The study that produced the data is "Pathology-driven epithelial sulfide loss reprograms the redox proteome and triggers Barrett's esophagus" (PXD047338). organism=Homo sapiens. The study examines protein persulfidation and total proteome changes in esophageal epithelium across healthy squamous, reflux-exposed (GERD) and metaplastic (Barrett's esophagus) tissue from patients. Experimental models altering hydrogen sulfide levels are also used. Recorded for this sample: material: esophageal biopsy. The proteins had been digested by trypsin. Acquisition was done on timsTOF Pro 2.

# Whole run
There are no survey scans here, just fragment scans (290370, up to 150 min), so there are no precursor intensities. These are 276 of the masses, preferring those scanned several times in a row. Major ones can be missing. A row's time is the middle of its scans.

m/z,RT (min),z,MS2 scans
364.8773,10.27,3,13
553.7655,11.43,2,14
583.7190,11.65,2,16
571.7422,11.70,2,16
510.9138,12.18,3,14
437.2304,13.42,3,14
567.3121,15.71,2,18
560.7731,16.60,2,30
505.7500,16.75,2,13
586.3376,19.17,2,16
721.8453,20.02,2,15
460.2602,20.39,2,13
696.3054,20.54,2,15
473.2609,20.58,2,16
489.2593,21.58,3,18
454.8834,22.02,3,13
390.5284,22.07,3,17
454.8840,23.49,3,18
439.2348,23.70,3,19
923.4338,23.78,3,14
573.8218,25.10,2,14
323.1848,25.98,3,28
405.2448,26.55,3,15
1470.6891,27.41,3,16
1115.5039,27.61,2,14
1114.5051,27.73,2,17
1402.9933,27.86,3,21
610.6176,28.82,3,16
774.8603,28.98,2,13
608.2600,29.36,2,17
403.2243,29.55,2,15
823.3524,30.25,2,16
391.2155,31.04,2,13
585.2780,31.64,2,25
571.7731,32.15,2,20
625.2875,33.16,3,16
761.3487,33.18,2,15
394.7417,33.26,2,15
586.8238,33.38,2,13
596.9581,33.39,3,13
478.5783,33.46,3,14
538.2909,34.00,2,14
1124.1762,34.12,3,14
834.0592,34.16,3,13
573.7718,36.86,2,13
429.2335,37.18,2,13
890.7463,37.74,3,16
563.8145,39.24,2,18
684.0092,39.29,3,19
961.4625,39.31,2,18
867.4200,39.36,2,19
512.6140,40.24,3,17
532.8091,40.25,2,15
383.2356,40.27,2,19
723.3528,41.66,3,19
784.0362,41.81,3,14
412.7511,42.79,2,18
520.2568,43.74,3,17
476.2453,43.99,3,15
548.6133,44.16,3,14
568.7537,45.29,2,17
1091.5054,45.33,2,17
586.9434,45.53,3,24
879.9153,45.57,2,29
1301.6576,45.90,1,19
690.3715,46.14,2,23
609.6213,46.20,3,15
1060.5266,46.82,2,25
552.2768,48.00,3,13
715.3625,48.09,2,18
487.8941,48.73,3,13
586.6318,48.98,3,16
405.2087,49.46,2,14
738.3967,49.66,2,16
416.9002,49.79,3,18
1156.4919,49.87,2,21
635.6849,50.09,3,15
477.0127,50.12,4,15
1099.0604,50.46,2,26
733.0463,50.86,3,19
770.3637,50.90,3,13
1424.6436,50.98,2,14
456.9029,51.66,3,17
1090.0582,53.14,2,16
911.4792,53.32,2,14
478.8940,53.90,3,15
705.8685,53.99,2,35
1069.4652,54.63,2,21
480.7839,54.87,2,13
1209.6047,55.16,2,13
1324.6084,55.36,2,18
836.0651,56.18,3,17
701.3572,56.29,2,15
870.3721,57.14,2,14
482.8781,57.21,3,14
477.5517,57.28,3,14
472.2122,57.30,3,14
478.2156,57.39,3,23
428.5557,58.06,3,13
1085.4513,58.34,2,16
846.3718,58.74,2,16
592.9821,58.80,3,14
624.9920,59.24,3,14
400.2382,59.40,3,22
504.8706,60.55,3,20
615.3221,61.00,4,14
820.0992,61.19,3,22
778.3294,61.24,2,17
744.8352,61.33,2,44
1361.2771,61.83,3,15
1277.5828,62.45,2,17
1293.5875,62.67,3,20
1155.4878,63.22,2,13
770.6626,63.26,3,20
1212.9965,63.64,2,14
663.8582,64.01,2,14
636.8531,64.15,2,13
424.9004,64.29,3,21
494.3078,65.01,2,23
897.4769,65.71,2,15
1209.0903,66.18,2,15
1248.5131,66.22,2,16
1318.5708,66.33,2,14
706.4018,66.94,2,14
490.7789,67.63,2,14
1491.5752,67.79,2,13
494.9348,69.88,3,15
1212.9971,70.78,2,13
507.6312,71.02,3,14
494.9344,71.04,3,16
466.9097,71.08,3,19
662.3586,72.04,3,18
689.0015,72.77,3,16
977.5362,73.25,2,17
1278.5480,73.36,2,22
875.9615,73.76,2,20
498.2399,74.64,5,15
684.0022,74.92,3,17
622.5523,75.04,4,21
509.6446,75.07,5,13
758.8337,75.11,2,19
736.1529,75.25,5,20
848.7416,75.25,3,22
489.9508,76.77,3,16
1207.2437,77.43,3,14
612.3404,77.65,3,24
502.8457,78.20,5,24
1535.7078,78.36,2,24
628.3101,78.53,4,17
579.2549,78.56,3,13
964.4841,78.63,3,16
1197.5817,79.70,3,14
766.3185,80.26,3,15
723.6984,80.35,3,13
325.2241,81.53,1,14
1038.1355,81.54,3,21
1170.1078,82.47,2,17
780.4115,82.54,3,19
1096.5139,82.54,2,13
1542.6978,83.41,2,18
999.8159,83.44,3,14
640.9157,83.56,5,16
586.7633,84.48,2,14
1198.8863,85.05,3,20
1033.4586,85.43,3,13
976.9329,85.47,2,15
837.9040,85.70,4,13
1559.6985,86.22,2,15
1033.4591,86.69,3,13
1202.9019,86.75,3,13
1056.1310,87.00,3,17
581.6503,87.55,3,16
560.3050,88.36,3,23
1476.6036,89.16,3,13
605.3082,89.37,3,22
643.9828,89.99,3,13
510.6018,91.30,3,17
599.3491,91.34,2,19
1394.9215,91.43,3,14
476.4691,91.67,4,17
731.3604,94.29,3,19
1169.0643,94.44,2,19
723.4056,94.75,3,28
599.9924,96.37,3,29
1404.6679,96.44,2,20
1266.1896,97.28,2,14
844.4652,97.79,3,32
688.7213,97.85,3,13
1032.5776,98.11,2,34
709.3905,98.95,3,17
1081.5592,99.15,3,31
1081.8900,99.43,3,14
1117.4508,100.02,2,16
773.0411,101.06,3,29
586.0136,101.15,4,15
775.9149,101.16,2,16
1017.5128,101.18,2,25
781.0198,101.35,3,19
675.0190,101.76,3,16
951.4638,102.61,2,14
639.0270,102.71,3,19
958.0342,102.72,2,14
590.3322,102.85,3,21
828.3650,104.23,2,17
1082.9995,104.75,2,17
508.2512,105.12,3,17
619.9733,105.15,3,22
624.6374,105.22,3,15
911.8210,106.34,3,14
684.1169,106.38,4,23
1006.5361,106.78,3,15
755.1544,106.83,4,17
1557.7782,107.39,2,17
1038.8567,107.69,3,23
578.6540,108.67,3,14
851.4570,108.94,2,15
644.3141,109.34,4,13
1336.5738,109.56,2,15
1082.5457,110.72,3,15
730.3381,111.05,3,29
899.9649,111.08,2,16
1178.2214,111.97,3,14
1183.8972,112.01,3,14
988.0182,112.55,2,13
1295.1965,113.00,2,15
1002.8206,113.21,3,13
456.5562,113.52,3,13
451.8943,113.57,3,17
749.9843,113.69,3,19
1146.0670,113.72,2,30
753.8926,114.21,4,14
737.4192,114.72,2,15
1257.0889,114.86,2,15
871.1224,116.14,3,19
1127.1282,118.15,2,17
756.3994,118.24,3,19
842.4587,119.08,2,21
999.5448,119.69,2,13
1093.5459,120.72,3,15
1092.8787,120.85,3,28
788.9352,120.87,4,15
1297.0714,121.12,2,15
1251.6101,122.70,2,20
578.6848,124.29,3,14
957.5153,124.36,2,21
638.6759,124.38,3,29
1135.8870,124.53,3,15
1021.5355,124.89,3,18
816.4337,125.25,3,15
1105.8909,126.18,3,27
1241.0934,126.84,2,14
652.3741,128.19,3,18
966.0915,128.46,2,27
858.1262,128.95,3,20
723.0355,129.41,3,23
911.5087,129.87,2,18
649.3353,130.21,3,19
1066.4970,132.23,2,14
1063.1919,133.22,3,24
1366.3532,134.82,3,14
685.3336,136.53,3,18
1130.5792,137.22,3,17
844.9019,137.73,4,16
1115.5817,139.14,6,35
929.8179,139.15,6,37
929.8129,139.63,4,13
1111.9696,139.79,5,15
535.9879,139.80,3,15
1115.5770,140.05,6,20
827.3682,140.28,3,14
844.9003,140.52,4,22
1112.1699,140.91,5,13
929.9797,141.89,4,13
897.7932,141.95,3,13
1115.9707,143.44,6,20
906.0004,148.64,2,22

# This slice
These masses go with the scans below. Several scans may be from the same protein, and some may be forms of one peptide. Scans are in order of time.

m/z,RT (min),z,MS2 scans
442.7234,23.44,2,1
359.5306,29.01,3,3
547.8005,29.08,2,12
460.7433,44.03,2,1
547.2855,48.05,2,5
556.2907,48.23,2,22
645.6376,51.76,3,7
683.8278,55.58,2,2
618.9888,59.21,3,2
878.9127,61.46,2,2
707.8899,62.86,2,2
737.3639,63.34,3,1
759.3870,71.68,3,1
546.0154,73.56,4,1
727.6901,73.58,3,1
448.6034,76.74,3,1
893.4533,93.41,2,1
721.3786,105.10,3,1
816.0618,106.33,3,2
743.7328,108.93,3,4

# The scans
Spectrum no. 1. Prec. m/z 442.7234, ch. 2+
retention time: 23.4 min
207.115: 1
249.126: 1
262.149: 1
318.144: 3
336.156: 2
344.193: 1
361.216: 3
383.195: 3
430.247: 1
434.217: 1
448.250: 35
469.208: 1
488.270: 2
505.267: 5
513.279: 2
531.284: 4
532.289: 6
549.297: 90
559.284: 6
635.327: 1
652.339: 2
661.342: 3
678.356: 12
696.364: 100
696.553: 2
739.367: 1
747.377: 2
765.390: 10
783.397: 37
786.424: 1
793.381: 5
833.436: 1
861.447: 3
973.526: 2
Assigned peaks: 262.149: y2 +SR | 361.216: y3 +V | 448.250: y4 +S | 549.297: y5 +T | 696.364: y6 +F | 783.397: y7 +S | 336.156: b3 +TSF | 344.193: y3-NH3 | 531.284: y5-H2O | 678.356: y6-H2O | 765.390: y7-H2O | 383.195: y7-H2O++ | 318.144: b3-H2O | 434.217: parent-NH3++
Call: TSFTSVSR (confidence 99%)

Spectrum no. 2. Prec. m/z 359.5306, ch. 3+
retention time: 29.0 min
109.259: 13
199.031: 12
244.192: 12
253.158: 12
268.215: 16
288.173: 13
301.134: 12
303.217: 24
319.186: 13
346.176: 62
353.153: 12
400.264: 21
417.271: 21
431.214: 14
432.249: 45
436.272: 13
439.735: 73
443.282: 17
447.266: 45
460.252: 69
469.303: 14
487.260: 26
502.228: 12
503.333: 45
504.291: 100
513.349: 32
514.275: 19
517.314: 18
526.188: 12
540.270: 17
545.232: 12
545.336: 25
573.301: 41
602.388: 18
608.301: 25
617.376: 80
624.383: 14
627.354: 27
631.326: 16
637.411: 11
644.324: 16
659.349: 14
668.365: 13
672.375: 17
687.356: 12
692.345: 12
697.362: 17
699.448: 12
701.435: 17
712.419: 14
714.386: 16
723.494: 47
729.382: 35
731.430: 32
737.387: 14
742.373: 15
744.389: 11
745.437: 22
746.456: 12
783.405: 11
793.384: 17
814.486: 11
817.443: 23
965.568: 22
Assigned peaks: 303.217: y2 +KR | 447.266: y4 +GS | 504.291: y5 +G | 617.376: y6 +L | 731.430: y7 +N | 346.176: b3 +S[Dehydrated]LY | 573.301: b5 +NL | 687.356: b7 +GG | 487.260: y5-NH3 | 714.386: y7-NH3
Call: S[Dehydrated]LYNLGGSKR (confidence 85%)

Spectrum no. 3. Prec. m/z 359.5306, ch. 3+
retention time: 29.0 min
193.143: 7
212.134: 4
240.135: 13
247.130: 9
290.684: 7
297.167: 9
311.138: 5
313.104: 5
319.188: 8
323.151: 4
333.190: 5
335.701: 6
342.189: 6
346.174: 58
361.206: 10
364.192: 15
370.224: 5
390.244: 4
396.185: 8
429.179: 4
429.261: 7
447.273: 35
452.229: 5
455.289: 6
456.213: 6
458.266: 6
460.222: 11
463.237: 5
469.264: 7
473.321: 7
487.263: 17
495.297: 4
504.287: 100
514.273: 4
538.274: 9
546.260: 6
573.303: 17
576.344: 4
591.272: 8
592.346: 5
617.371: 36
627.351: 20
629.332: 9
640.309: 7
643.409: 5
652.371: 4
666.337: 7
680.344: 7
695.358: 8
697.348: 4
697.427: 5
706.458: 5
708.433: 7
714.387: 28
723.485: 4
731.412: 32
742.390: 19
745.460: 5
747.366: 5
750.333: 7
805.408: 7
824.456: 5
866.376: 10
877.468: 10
Same precursor as scan 2 and at about the same time. Recurring here: scan 2's b3, b5, y4, y5 and y6.
Assigned peaks: 390.244: y3 +SKR | 447.273: y4 +G | 504.287: y5 +G | 617.371: y6 +L | 731.412: y7 +N | 346.174: b3 +S[Dehydrated]LY | 460.222: b4 +N | 573.303: b5 +L | 429.261: y4-H2O | 487.263: y5-NH3 | 714.387: y7-NH3
Call: S[Dehydrated]LYNLGGSKR (confidence 85%)

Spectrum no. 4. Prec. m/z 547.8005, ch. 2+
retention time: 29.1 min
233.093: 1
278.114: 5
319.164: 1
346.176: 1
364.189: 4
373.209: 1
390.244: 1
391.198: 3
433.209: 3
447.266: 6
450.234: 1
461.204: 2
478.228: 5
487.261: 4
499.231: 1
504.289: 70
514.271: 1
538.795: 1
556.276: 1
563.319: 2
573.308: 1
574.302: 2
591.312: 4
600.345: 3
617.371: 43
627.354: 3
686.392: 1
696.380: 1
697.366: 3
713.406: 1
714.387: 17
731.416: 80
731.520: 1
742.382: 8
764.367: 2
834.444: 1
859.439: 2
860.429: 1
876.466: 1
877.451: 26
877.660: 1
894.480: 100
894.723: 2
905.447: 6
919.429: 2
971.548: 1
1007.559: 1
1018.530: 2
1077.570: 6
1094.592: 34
Against scan 2, this peptide measures about 18.02 Da heavier. Shared peaks include scan 2's y4, y5, y6 and y7. Moved by the same mass: that scan's b3 to 364.189, b5 to 591.312.
Assigned peaks: 390.244: y3 +SKR | 447.266: y4 +G | 504.289: y5 +G | 617.371: y6 +L | 731.416: y7 +N | 894.480: y8 +Y | 1007.559: y9 +L | 364.189: b3 +SLY | 478.228: b4 +N | 591.312: b5 +L | 487.261: y5-NH3 | 600.345: y6-NH3 | 713.406: y7-H2O | 714.387: y7-NH3 | 876.466: y8-H2O | 877.451: y8-NH3 | 346.176: b3-H2O | 461.204: b4-NH3 | 573.308: b5-H2O | 450.234: a4 | 563.319: a5 | 538.795: parent-H2O++ | 1094.592: parent | 278.114: int(YN) | 391.198: int(LYN)
Call: SLYNLGGSKR (confidence 99%)

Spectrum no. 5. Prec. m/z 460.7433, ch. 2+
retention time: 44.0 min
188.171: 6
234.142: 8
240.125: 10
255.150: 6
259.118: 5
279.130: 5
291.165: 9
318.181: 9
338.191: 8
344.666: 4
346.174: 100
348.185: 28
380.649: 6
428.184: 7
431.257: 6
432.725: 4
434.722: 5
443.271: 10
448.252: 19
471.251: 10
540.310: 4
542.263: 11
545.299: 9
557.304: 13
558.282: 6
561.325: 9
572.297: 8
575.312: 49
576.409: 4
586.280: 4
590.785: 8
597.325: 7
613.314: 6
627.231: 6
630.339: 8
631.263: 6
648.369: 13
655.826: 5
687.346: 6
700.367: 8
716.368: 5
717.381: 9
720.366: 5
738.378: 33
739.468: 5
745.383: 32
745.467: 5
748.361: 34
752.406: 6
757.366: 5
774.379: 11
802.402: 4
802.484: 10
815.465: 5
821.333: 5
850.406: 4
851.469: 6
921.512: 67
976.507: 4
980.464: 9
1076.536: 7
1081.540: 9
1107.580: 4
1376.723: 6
Relative to scan 2, this peptide measures about 156.10 Da lighter. The peaks in common include that scan's b3 and b7. Moved by the same mass: scan 2's y4 to 291.165 (y3 here), y5 to 348.185 (y4 here).
Assigned peaks: 234.142: y2 +SK | 291.165: y3 +G | 348.185: y4 +G | 575.312: y6 +NL | 738.378: y7 +Y | 851.469: y8 +L | 346.174: b3 +S[Dehydrated]LY | 687.346: b7 | 774.379: b8 +S | 557.304: y6-H2O | 558.282: y6-NH3 | 720.366: y7-H2O | 757.366: b8-NH3 | 318.181: a3
Call: S[Dehydrated]LYNLGGSK (confidence 90%)

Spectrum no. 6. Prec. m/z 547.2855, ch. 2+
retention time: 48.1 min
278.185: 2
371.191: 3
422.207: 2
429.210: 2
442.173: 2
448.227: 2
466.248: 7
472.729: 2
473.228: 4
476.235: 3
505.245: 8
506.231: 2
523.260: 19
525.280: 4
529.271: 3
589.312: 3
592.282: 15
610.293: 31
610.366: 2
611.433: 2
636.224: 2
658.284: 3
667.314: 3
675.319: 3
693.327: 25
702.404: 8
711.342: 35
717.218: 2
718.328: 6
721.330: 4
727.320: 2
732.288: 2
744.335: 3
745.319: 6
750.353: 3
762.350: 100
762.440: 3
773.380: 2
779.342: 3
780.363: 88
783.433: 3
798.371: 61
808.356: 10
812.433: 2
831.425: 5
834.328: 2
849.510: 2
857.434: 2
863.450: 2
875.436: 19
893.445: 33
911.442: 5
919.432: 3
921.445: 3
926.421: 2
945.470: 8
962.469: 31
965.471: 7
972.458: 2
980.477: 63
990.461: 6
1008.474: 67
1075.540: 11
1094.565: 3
Assigned peaks: nothing assigned
Call: unidentified

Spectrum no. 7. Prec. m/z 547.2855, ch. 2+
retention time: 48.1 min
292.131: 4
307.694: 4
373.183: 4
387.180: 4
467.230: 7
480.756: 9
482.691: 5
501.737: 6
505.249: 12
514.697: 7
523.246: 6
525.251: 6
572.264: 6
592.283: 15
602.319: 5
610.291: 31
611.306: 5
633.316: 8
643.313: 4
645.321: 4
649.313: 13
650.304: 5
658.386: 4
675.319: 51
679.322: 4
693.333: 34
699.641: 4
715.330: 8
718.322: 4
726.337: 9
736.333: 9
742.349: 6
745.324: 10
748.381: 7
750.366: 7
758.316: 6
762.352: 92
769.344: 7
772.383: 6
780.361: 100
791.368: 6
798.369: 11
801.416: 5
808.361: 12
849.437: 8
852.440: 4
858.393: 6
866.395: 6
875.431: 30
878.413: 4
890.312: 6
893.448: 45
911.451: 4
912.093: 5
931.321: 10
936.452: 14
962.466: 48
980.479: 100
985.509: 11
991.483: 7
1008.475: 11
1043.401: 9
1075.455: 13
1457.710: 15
Assigned peaks: nothing assigned
Call: unidentified

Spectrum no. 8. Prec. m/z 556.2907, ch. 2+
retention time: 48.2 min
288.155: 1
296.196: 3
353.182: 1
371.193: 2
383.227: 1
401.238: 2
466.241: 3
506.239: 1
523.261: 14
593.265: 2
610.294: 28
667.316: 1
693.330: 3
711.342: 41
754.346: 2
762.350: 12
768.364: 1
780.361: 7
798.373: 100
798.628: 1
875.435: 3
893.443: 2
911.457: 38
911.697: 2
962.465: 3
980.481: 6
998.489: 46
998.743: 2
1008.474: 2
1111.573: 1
Assigned peaks: 466.241: y4 | 523.261: y5 +G | 610.294: y6 +S | 711.342: y7 +T | 798.373: y8 +S | 911.457: y9 +I | 998.489: y10 +S | 401.238: b4 | 506.239: y5-NH3 | 593.265: y6-NH3 | 693.330: y7-H2O | 780.361: y8-H2O | 893.443: y9-H2O | 980.481: y10-H2O | 296.196: b3-H2O | 383.227: b4-H2O | 1111.573: parent | 288.155: int(SIS)
Call: ISISTSGGSFR (confidence 99%)

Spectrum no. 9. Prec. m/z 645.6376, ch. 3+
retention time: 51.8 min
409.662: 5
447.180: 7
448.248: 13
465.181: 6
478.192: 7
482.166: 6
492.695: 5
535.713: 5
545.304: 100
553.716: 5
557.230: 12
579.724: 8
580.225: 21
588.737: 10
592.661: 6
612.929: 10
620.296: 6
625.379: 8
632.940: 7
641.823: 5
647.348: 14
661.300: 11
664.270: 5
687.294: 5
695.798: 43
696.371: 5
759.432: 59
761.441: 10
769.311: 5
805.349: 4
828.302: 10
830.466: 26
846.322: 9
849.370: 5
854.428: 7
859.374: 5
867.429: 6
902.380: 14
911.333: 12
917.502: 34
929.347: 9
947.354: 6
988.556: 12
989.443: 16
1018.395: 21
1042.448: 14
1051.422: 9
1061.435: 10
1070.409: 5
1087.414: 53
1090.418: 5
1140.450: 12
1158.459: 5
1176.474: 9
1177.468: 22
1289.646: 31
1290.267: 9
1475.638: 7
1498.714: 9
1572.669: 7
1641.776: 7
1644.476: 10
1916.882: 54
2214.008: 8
Assigned peaks: 448.248: y4 | 545.304: y5 +P | 759.432: y7 +IT | 830.466: y8 +A | 917.502: y9 +S | 988.556: y10 +A | 867.429: y16++ | 846.322: b8 | 947.354: b9 +T | 1018.395: b10 +A | 1176.474: b12 +SA | 588.737: b12++ | 695.798: b14++ +IT | 661.300: b7-H3PO4 | 828.302: b8-H2O | 849.370: b9-H3PO4 | 929.347: b9-H2O | 465.181: b9-H2O++ | 1087.414: b11-H2O | 1158.459: b12-H2O | 579.724: b12-H2O++ | 580.225: b12-NH3++ | 687.294: b14-NH3++
Call: SGGSRS[Phospho]FSTASAITPSVSR (confidence 40%); else SGGS[Phospho]RSFSTASAITPSVSR (confidence 40%); else S[Phospho]GGSRSFSTASAITPSVSR (confidence 15%)
The doubt is over which residue is modified.

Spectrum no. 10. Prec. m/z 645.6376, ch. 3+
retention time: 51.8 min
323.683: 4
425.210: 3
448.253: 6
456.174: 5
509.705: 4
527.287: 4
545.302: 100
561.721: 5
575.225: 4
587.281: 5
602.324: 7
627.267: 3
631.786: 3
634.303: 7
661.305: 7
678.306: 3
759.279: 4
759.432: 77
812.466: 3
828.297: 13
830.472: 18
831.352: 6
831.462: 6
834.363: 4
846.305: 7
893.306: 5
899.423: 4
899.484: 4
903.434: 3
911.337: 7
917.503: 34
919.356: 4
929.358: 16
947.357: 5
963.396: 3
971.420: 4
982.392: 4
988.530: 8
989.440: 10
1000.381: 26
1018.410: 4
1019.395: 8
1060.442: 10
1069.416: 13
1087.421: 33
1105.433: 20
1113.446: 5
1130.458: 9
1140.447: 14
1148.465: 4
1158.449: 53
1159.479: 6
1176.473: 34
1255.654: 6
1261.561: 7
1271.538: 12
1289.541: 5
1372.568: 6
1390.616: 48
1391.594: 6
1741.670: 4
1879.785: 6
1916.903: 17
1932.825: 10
Assigned peaks: 448.253: y4 | 545.302: y5 +P | 323.683: y6++ +T | 759.432: y7 +I | 830.472: y8 +A | 917.503: y9 +S | 988.530: y10 +A | 759.279: b7 | 846.305: b8 +S | 947.357: b9 +T | 1018.410: b10 +A | 509.705: b10++ | 1105.433: b11 +S | 1176.473: b12 +A | 1289.541: b13 +I | 1390.616: b14 +T | 527.287: y5-H2O | 812.466: y8-H2O | 899.484: y9-H2O | 661.305: b7-H3PO4 | 828.297: b8-H2O | 929.358: b9-H2O | 1000.381: b10-H2O | 1087.421: b11-H2O | 1158.449: b12-H2O | 1271.538: b13-H2O | 1372.568: b14-H2O | 1148.465: a12 | 1261.561: a13
Call: SGGS[Phospho]RSFSTASAITPSVSR (confidence 50%); else SGGSRS[Phospho]FSTASAITPSVSR (confidence 40%); else S[Phospho]GGSRSFSTASAITPSVSR (confidence 10%)
The doubt is over which residue is modified.

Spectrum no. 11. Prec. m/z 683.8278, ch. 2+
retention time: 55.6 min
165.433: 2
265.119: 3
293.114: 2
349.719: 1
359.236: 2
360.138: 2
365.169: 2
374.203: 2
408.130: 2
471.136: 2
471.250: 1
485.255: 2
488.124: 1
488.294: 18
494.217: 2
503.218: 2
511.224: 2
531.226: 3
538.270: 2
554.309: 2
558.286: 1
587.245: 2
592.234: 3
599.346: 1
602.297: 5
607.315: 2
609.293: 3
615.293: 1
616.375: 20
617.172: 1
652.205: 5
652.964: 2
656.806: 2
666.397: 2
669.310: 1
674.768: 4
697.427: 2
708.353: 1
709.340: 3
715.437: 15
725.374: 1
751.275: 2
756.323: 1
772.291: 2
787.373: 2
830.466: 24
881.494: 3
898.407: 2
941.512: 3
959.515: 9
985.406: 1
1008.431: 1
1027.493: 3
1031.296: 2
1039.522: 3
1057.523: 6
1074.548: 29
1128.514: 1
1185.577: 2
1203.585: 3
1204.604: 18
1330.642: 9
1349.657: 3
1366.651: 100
Assigned peaks: 359.236: y3 +AIR | 616.375: y5 +KE | 715.437: y6 +V | 830.466: y7 +D | 959.515: y8 +E | 1074.548: y9 +D | 1203.585: y10 +E | 602.297: y10++ | 293.114: b2 +YE | 652.205: b5 +DED | 751.275: b6 +V | 1008.431: b8 +KE | 471.250: y4-NH3 | 599.346: y5-NH3 | 697.427: y6-H2O | 349.719: y6-NH3++ | 941.512: y8-H2O | 1057.523: y9-NH3 | 1185.577: y10-H2O | 531.226: b9-H2O++ | 265.119: a2 | 1366.651: parent
Call: YEDEDVKEAIR (confidence 99%)

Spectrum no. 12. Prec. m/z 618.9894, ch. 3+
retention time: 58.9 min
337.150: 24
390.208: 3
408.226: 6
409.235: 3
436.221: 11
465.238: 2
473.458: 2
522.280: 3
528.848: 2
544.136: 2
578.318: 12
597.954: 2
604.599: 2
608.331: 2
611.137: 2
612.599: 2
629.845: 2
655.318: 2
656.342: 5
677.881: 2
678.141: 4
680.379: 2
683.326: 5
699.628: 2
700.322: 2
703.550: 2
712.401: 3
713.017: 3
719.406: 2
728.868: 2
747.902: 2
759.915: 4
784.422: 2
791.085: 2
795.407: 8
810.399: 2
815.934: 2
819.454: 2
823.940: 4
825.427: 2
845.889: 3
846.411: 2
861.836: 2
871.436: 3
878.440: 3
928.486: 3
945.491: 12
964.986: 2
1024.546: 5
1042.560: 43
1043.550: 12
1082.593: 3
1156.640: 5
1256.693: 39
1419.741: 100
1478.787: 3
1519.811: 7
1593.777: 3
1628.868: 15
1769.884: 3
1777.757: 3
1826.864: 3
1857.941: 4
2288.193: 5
Assigned peaks: 945.491: y8 | 1042.560: y9 +P | 578.318: y10++ +L | 1256.693: y11 +T | 1419.741: y12 +Y | 759.915: y13++ +V | 823.940: y14++ +Q | 337.150: b3 +[Glu->pyro-Glu]-EPQ | 436.221: b4 +V | 700.322: b6 +YT | 928.486: y8-NH3 | 1024.546: y9-H2O | 1628.868: y14-H2O | 795.407: b7-H2O | 846.411: b15-NH3++ | 408.226: a4
Call: [Glu->pyro-Glu]-EPQVYTLPPSRDELTK (confidence 40%)

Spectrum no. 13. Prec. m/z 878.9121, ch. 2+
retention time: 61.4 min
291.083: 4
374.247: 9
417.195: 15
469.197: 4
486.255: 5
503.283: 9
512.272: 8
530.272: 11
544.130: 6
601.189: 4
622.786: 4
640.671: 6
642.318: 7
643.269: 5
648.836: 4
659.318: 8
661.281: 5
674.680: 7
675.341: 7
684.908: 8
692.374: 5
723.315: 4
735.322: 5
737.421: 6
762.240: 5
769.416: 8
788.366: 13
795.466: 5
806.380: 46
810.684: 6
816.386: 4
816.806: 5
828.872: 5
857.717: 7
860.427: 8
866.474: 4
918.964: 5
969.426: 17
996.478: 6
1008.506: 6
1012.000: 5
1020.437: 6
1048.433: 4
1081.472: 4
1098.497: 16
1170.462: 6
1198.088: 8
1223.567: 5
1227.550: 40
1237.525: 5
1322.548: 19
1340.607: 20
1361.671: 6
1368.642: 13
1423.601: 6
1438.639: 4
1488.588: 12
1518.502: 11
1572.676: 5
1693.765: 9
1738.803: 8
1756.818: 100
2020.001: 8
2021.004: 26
Assigned peaks: 374.247: y3 +VQK | 503.283: y4 +E | 806.380: y7 +SDT | 1098.497: y9 +EY | 1227.550: y10 +E | 1340.607: y11 +I | 417.195: b4 | 530.272: b5 +I | 659.318: b6 +E | 788.366: b7 +E | 486.255: y4-NH3 | 1081.472: y9-NH3 | 1438.639: y12-NH3 | 512.272: b5-H2O | 1020.437: b9-H2O
Call: TSLDIEEYSDTEVQK (confidence 99%)

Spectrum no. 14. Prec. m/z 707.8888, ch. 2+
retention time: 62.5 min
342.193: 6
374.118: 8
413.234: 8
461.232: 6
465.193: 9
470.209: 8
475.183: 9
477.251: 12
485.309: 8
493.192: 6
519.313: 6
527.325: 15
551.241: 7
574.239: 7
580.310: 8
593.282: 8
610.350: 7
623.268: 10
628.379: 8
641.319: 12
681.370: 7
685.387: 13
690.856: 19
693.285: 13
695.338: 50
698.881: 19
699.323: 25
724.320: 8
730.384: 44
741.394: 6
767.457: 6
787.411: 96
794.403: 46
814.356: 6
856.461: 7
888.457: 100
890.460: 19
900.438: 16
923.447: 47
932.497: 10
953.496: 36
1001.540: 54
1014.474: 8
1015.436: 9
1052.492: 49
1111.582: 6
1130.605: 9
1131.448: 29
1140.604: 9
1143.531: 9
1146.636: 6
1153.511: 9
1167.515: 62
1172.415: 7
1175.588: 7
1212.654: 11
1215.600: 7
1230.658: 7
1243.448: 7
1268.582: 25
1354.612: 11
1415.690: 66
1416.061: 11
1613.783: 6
Assigned peaks: 730.384: y6 | 787.411: y7 +G | 888.457: y8 +T | 1001.540: y9 +L | 1230.658: y11 +TQ | 527.325: b5 | 685.387: b7 +TG | 1111.582: y10-H2O | 1212.654: y11-H2O | 610.350: b6-H2O | 698.881: parent-H2O++
Call: LATQLTGP[Oxidation]VM[Oxidation]PVR (confidence 20%); else LATQLTGPVM[Oxidation]P[Oxidation]VR (confidence 20%)
The doubt is over which residue is modified.

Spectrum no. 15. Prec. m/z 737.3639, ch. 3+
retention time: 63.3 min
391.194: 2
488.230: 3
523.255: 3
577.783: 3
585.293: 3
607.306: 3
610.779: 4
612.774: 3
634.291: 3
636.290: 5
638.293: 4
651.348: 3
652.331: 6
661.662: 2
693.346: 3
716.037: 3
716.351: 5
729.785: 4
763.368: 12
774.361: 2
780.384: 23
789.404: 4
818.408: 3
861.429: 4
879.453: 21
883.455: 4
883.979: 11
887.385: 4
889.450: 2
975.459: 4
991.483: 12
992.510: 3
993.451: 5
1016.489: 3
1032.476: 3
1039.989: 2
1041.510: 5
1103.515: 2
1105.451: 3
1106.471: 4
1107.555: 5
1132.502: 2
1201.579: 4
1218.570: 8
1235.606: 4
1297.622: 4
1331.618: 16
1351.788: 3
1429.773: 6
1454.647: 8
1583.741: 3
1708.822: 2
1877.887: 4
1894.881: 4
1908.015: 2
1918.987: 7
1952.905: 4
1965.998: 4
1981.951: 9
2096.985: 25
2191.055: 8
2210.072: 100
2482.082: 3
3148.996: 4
Assigned peaks: 651.348: y5 | 780.384: y6 +E | 879.453: y7 +V | 1107.555: y9 +DL | 1235.606: y10 +Q | 883.455: y14++ | 1981.951: y16 +SE | 991.483: y16++ | 2096.985: y17 +D | 975.459: b8 | 488.230: b8++ | 1103.515: b9 +Q | 1331.618: b11 +DL | 1032.476: b17++ | 763.368: y6-NH3 | 818.408: y13-NH3++ | 1877.887: y15-NH3 | 1039.989: y17-H2O++ | 2210.072: parent | 391.194: int(DFK)
Call: LDSELRNM[Oxidation]QDLVEDFKNK (confidence 99%)

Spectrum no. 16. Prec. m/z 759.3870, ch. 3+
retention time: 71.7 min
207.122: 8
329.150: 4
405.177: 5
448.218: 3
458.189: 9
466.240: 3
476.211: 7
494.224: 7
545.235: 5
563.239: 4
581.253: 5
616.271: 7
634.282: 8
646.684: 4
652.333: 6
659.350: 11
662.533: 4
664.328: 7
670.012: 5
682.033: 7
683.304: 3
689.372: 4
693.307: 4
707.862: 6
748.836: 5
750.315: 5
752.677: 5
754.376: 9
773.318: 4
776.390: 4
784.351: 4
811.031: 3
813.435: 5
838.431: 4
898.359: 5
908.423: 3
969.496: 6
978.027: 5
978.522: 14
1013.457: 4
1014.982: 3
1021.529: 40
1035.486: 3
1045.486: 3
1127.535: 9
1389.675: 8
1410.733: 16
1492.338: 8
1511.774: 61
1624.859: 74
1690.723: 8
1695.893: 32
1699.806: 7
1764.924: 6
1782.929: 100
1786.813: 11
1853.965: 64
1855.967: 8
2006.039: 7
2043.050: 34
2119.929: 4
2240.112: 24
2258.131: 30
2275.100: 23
Assigned peaks: 1410.733: y13 | 1511.774: y14 +T | 1624.859: y15 +I | 1695.893: y16 +A | 1782.929: y17 +S | 1853.965: y18 +A | 1021.529: y20++ +ST | 494.224: b5 | 581.253: b6 +S | 1764.924: y17-H2O | 969.496: y19-NH3++ | 405.177: b4-H2O | 476.211: b5-H2O | 563.239: b6-H2O | 634.282: b7-H2O
Call: SFSTASAITPSVSRTSFTSVSR (confidence 90%)

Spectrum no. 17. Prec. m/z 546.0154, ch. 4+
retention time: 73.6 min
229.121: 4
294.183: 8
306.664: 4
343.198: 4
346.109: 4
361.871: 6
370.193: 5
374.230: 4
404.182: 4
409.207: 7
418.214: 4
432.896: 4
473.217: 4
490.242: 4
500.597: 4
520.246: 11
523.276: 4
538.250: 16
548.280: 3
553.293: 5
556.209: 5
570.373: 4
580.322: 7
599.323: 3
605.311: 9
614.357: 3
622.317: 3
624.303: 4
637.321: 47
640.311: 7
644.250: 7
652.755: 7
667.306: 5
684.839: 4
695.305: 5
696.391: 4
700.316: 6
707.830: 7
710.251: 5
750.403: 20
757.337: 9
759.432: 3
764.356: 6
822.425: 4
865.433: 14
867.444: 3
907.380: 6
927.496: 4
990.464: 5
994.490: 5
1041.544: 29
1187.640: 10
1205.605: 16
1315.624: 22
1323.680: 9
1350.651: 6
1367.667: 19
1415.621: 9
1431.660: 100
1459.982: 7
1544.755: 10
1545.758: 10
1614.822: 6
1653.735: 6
Assigned peaks: 294.183: y2 +FK | 409.207: y3 +D | 538.250: y4 +E | 637.321: y5 +V | 750.403: y6 +L | 865.433: y7 +D | 927.496: b8 | 1041.544: b9 +N | 1431.660: b12 +M[Oxidation]QD | 1544.755: b13 +L | 822.425: b14++ +V | 520.246: y4-H2O | 640.311: b6-H2O | 1367.667: b12-CH4SO | 707.830: b12-NH3++ | 764.356: b13-NH3++ | 1545.758: b13 isotope
Call: GRLDSELRNM[Oxidation]QDLVEDFK (confidence 90%)

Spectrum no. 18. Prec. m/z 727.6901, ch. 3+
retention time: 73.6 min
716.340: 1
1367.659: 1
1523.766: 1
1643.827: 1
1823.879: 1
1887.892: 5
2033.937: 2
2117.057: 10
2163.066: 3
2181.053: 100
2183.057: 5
Assigned peaks: 1523.766: y12 | 716.340: b12++ | 1643.827: b14 +LV | 1887.892: b16 +ED | 1367.659: b12-CH4SO | 1823.879: b16-CH4SO | 2181.053: parent
Call: GRLDSELRNM[Oxidation]QDLVEDFK (confidence 60%)

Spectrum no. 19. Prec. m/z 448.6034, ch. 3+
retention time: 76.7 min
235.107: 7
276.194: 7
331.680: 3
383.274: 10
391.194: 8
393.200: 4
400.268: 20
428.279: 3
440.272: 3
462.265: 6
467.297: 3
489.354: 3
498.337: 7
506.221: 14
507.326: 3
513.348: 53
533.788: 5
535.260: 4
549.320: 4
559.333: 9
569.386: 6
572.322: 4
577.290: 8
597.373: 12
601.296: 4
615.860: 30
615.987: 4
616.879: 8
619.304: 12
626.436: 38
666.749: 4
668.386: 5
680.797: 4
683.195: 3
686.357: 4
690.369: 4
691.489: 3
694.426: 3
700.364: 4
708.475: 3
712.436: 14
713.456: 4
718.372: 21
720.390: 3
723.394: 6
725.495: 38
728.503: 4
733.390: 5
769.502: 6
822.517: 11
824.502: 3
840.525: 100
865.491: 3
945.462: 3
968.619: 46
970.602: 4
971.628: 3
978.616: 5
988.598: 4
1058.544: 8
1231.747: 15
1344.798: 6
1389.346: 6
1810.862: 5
Assigned peaks: 400.268: y3 +RPK | 513.348: y4 +L | 626.436: y5 +L | 725.495: y6 +V | 840.525: y7 +D | 968.619: y8 +K | 615.860: y10++ +DF | 619.304: b5 | 718.372: b6 +V | 708.475: y6-NH3 | 822.517: y7-H2O | 601.296: b5-H2O | 700.364: b6-H2O | 383.274: int(LLR) | 391.194: int(DFK) | 506.221: int(DFKD)
Call: LDFKDVLLRPK (confidence 99%)

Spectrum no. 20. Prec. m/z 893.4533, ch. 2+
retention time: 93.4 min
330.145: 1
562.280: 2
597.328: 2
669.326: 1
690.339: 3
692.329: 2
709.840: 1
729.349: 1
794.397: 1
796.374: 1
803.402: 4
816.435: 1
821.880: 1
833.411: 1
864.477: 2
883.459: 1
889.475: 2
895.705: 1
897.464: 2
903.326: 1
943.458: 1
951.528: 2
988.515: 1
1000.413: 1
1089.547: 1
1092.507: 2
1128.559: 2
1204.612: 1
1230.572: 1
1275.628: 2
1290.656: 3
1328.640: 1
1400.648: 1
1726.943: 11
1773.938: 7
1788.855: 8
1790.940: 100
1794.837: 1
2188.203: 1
Assigned peaks: nothing assigned
Call: no reliable match

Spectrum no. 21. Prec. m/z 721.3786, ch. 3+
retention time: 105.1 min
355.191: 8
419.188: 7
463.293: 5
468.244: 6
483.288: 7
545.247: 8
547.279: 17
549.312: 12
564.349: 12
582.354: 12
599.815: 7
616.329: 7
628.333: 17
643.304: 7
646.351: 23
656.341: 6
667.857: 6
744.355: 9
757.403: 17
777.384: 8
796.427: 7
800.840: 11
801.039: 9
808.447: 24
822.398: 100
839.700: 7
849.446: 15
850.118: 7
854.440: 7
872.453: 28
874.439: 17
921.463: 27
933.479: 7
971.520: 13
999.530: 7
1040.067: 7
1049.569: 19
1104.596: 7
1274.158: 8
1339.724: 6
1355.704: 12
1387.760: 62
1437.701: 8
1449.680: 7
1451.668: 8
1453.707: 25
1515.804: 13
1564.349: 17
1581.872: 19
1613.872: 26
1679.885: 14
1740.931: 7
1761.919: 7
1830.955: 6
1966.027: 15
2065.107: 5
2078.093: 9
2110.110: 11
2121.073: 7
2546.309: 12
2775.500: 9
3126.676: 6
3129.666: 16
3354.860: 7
Assigned peaks: nothing assigned
Call: unknown

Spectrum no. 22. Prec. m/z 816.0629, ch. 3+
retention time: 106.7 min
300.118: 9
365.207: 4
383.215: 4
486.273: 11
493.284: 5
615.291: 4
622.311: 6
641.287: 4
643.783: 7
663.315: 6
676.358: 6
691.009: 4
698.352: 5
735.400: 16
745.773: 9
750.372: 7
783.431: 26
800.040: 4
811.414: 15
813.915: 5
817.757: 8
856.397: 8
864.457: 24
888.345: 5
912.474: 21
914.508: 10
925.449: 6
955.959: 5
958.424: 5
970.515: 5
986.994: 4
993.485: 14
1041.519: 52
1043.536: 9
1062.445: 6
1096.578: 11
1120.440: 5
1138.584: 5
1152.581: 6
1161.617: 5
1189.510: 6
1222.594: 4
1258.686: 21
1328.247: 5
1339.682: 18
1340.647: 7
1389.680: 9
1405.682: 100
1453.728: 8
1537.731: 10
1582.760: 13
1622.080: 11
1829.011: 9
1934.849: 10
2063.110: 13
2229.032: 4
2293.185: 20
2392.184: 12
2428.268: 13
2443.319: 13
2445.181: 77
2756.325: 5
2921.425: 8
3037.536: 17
Assigned peaks: 493.284: y4 | 622.311: y5 +E | 735.400: y6 +L | 864.457: y7 +E | 993.485: y8 +E | 1405.682: y12 | 486.273: b4 | 783.431: b7 +PSL | 912.474: b8 +E | 1041.519: b9 +E | 1138.584: b10 +P | 1340.647: b12 +SD | 1453.728: b13 +L | 1582.760: b14 +E | 856.397: b15++ +E | 2229.032: b19 | 383.215: b7-H2O++ | 300.118: int(PSD)
Call: RIDTPSLEEPSDLEELEQFAK (confidence 99%)

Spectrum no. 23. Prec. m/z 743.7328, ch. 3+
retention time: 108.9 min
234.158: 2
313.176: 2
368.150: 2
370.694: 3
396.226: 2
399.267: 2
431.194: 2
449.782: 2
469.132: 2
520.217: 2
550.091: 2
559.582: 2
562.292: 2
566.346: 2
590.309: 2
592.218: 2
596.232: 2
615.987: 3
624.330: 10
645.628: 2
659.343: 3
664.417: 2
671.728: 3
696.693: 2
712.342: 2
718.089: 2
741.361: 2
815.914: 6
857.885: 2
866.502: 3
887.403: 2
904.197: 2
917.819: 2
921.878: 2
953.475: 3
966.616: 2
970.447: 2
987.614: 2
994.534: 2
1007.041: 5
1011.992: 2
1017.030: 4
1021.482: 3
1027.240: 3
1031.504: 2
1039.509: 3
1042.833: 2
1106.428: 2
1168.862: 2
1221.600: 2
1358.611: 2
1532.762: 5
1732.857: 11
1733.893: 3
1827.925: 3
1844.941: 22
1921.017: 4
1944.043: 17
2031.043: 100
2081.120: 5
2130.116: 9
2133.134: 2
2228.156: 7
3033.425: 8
Assigned peaks: nothing assigned
Call: unidentified

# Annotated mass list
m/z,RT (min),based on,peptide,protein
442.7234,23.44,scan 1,TSFTSVSR,"KRT5 (or a close relative), a contaminant"
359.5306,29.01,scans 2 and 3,S[Dehydrated]LYNLGGSKR,"KRT5 (or a close relative), a contaminant"
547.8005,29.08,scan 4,SLYNLGGSKR,"KRT5 (or a close relative), a contaminant"
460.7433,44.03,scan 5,S[Dehydrated]LYNLGGSK,"KRT5 (or a close relative), a contaminant"
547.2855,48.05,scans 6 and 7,not assigned,-
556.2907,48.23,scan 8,ISISTSGGSFR,"KRT5 (or a close relative), a contaminant"
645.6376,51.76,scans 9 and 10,SGGS[Phospho]RSFSTASAITPSVSR (site uncertain),"KRT5 (or a close relative), a contaminant"
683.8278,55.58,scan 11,YEDEDVKEAIR,UQCRB
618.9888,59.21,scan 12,[Glu->pyro-Glu]-EPQVYTLPPSRDELTK (only a guess),"Immunoglobulin gamma-1 heavy chain (P0DOX5) (or a close relative), if the peptide is right"
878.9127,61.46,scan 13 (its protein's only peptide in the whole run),TSLDIEEYSDTEVQK,TPMT (rests on one peptide)
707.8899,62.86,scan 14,LATQLTGP[Oxidation]VM[Oxidation]PVR (only a guess),"RPL13, if the peptide is right"
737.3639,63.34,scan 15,LDSELRNM[Oxidation]QDLVEDFKNK,"KRT5 (or a close relative), a contaminant"
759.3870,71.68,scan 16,SFSTASAITPSVSRTSFTSVSR,"KRT5 (or a close relative), a contaminant"
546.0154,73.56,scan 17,GRLDSELRNM[Oxidation]QDLVEDFK,"KRT5 (or a close relative), a contaminant"
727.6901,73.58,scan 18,GRLDSELRNM[Oxidation]QDLVEDFK (uncertain),"KRT5 (or a close relative), a contaminant, if the peptide is right"
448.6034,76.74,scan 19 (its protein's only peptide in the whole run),LDFKDVLLRPK,GMPR (or a close relative) (rests on one peptide)
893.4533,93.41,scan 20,not assigned,-
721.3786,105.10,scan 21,not assigned,-
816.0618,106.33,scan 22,RIDTPSLEEPSDLEELEQFAK,POU2F1
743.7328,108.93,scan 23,not assigned,-

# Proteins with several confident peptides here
- Scans 1, 2, 3, 4, 5, 8, 9, 10, 15, 16 and 17: 8 peptides of Keratin, type II cytoskeletal 5 (KRT5, P13647), a common contaminant. These scans cover residues 11-37, 64-84 and 238-257 of its 590 residues. Scan 18 may belong here too.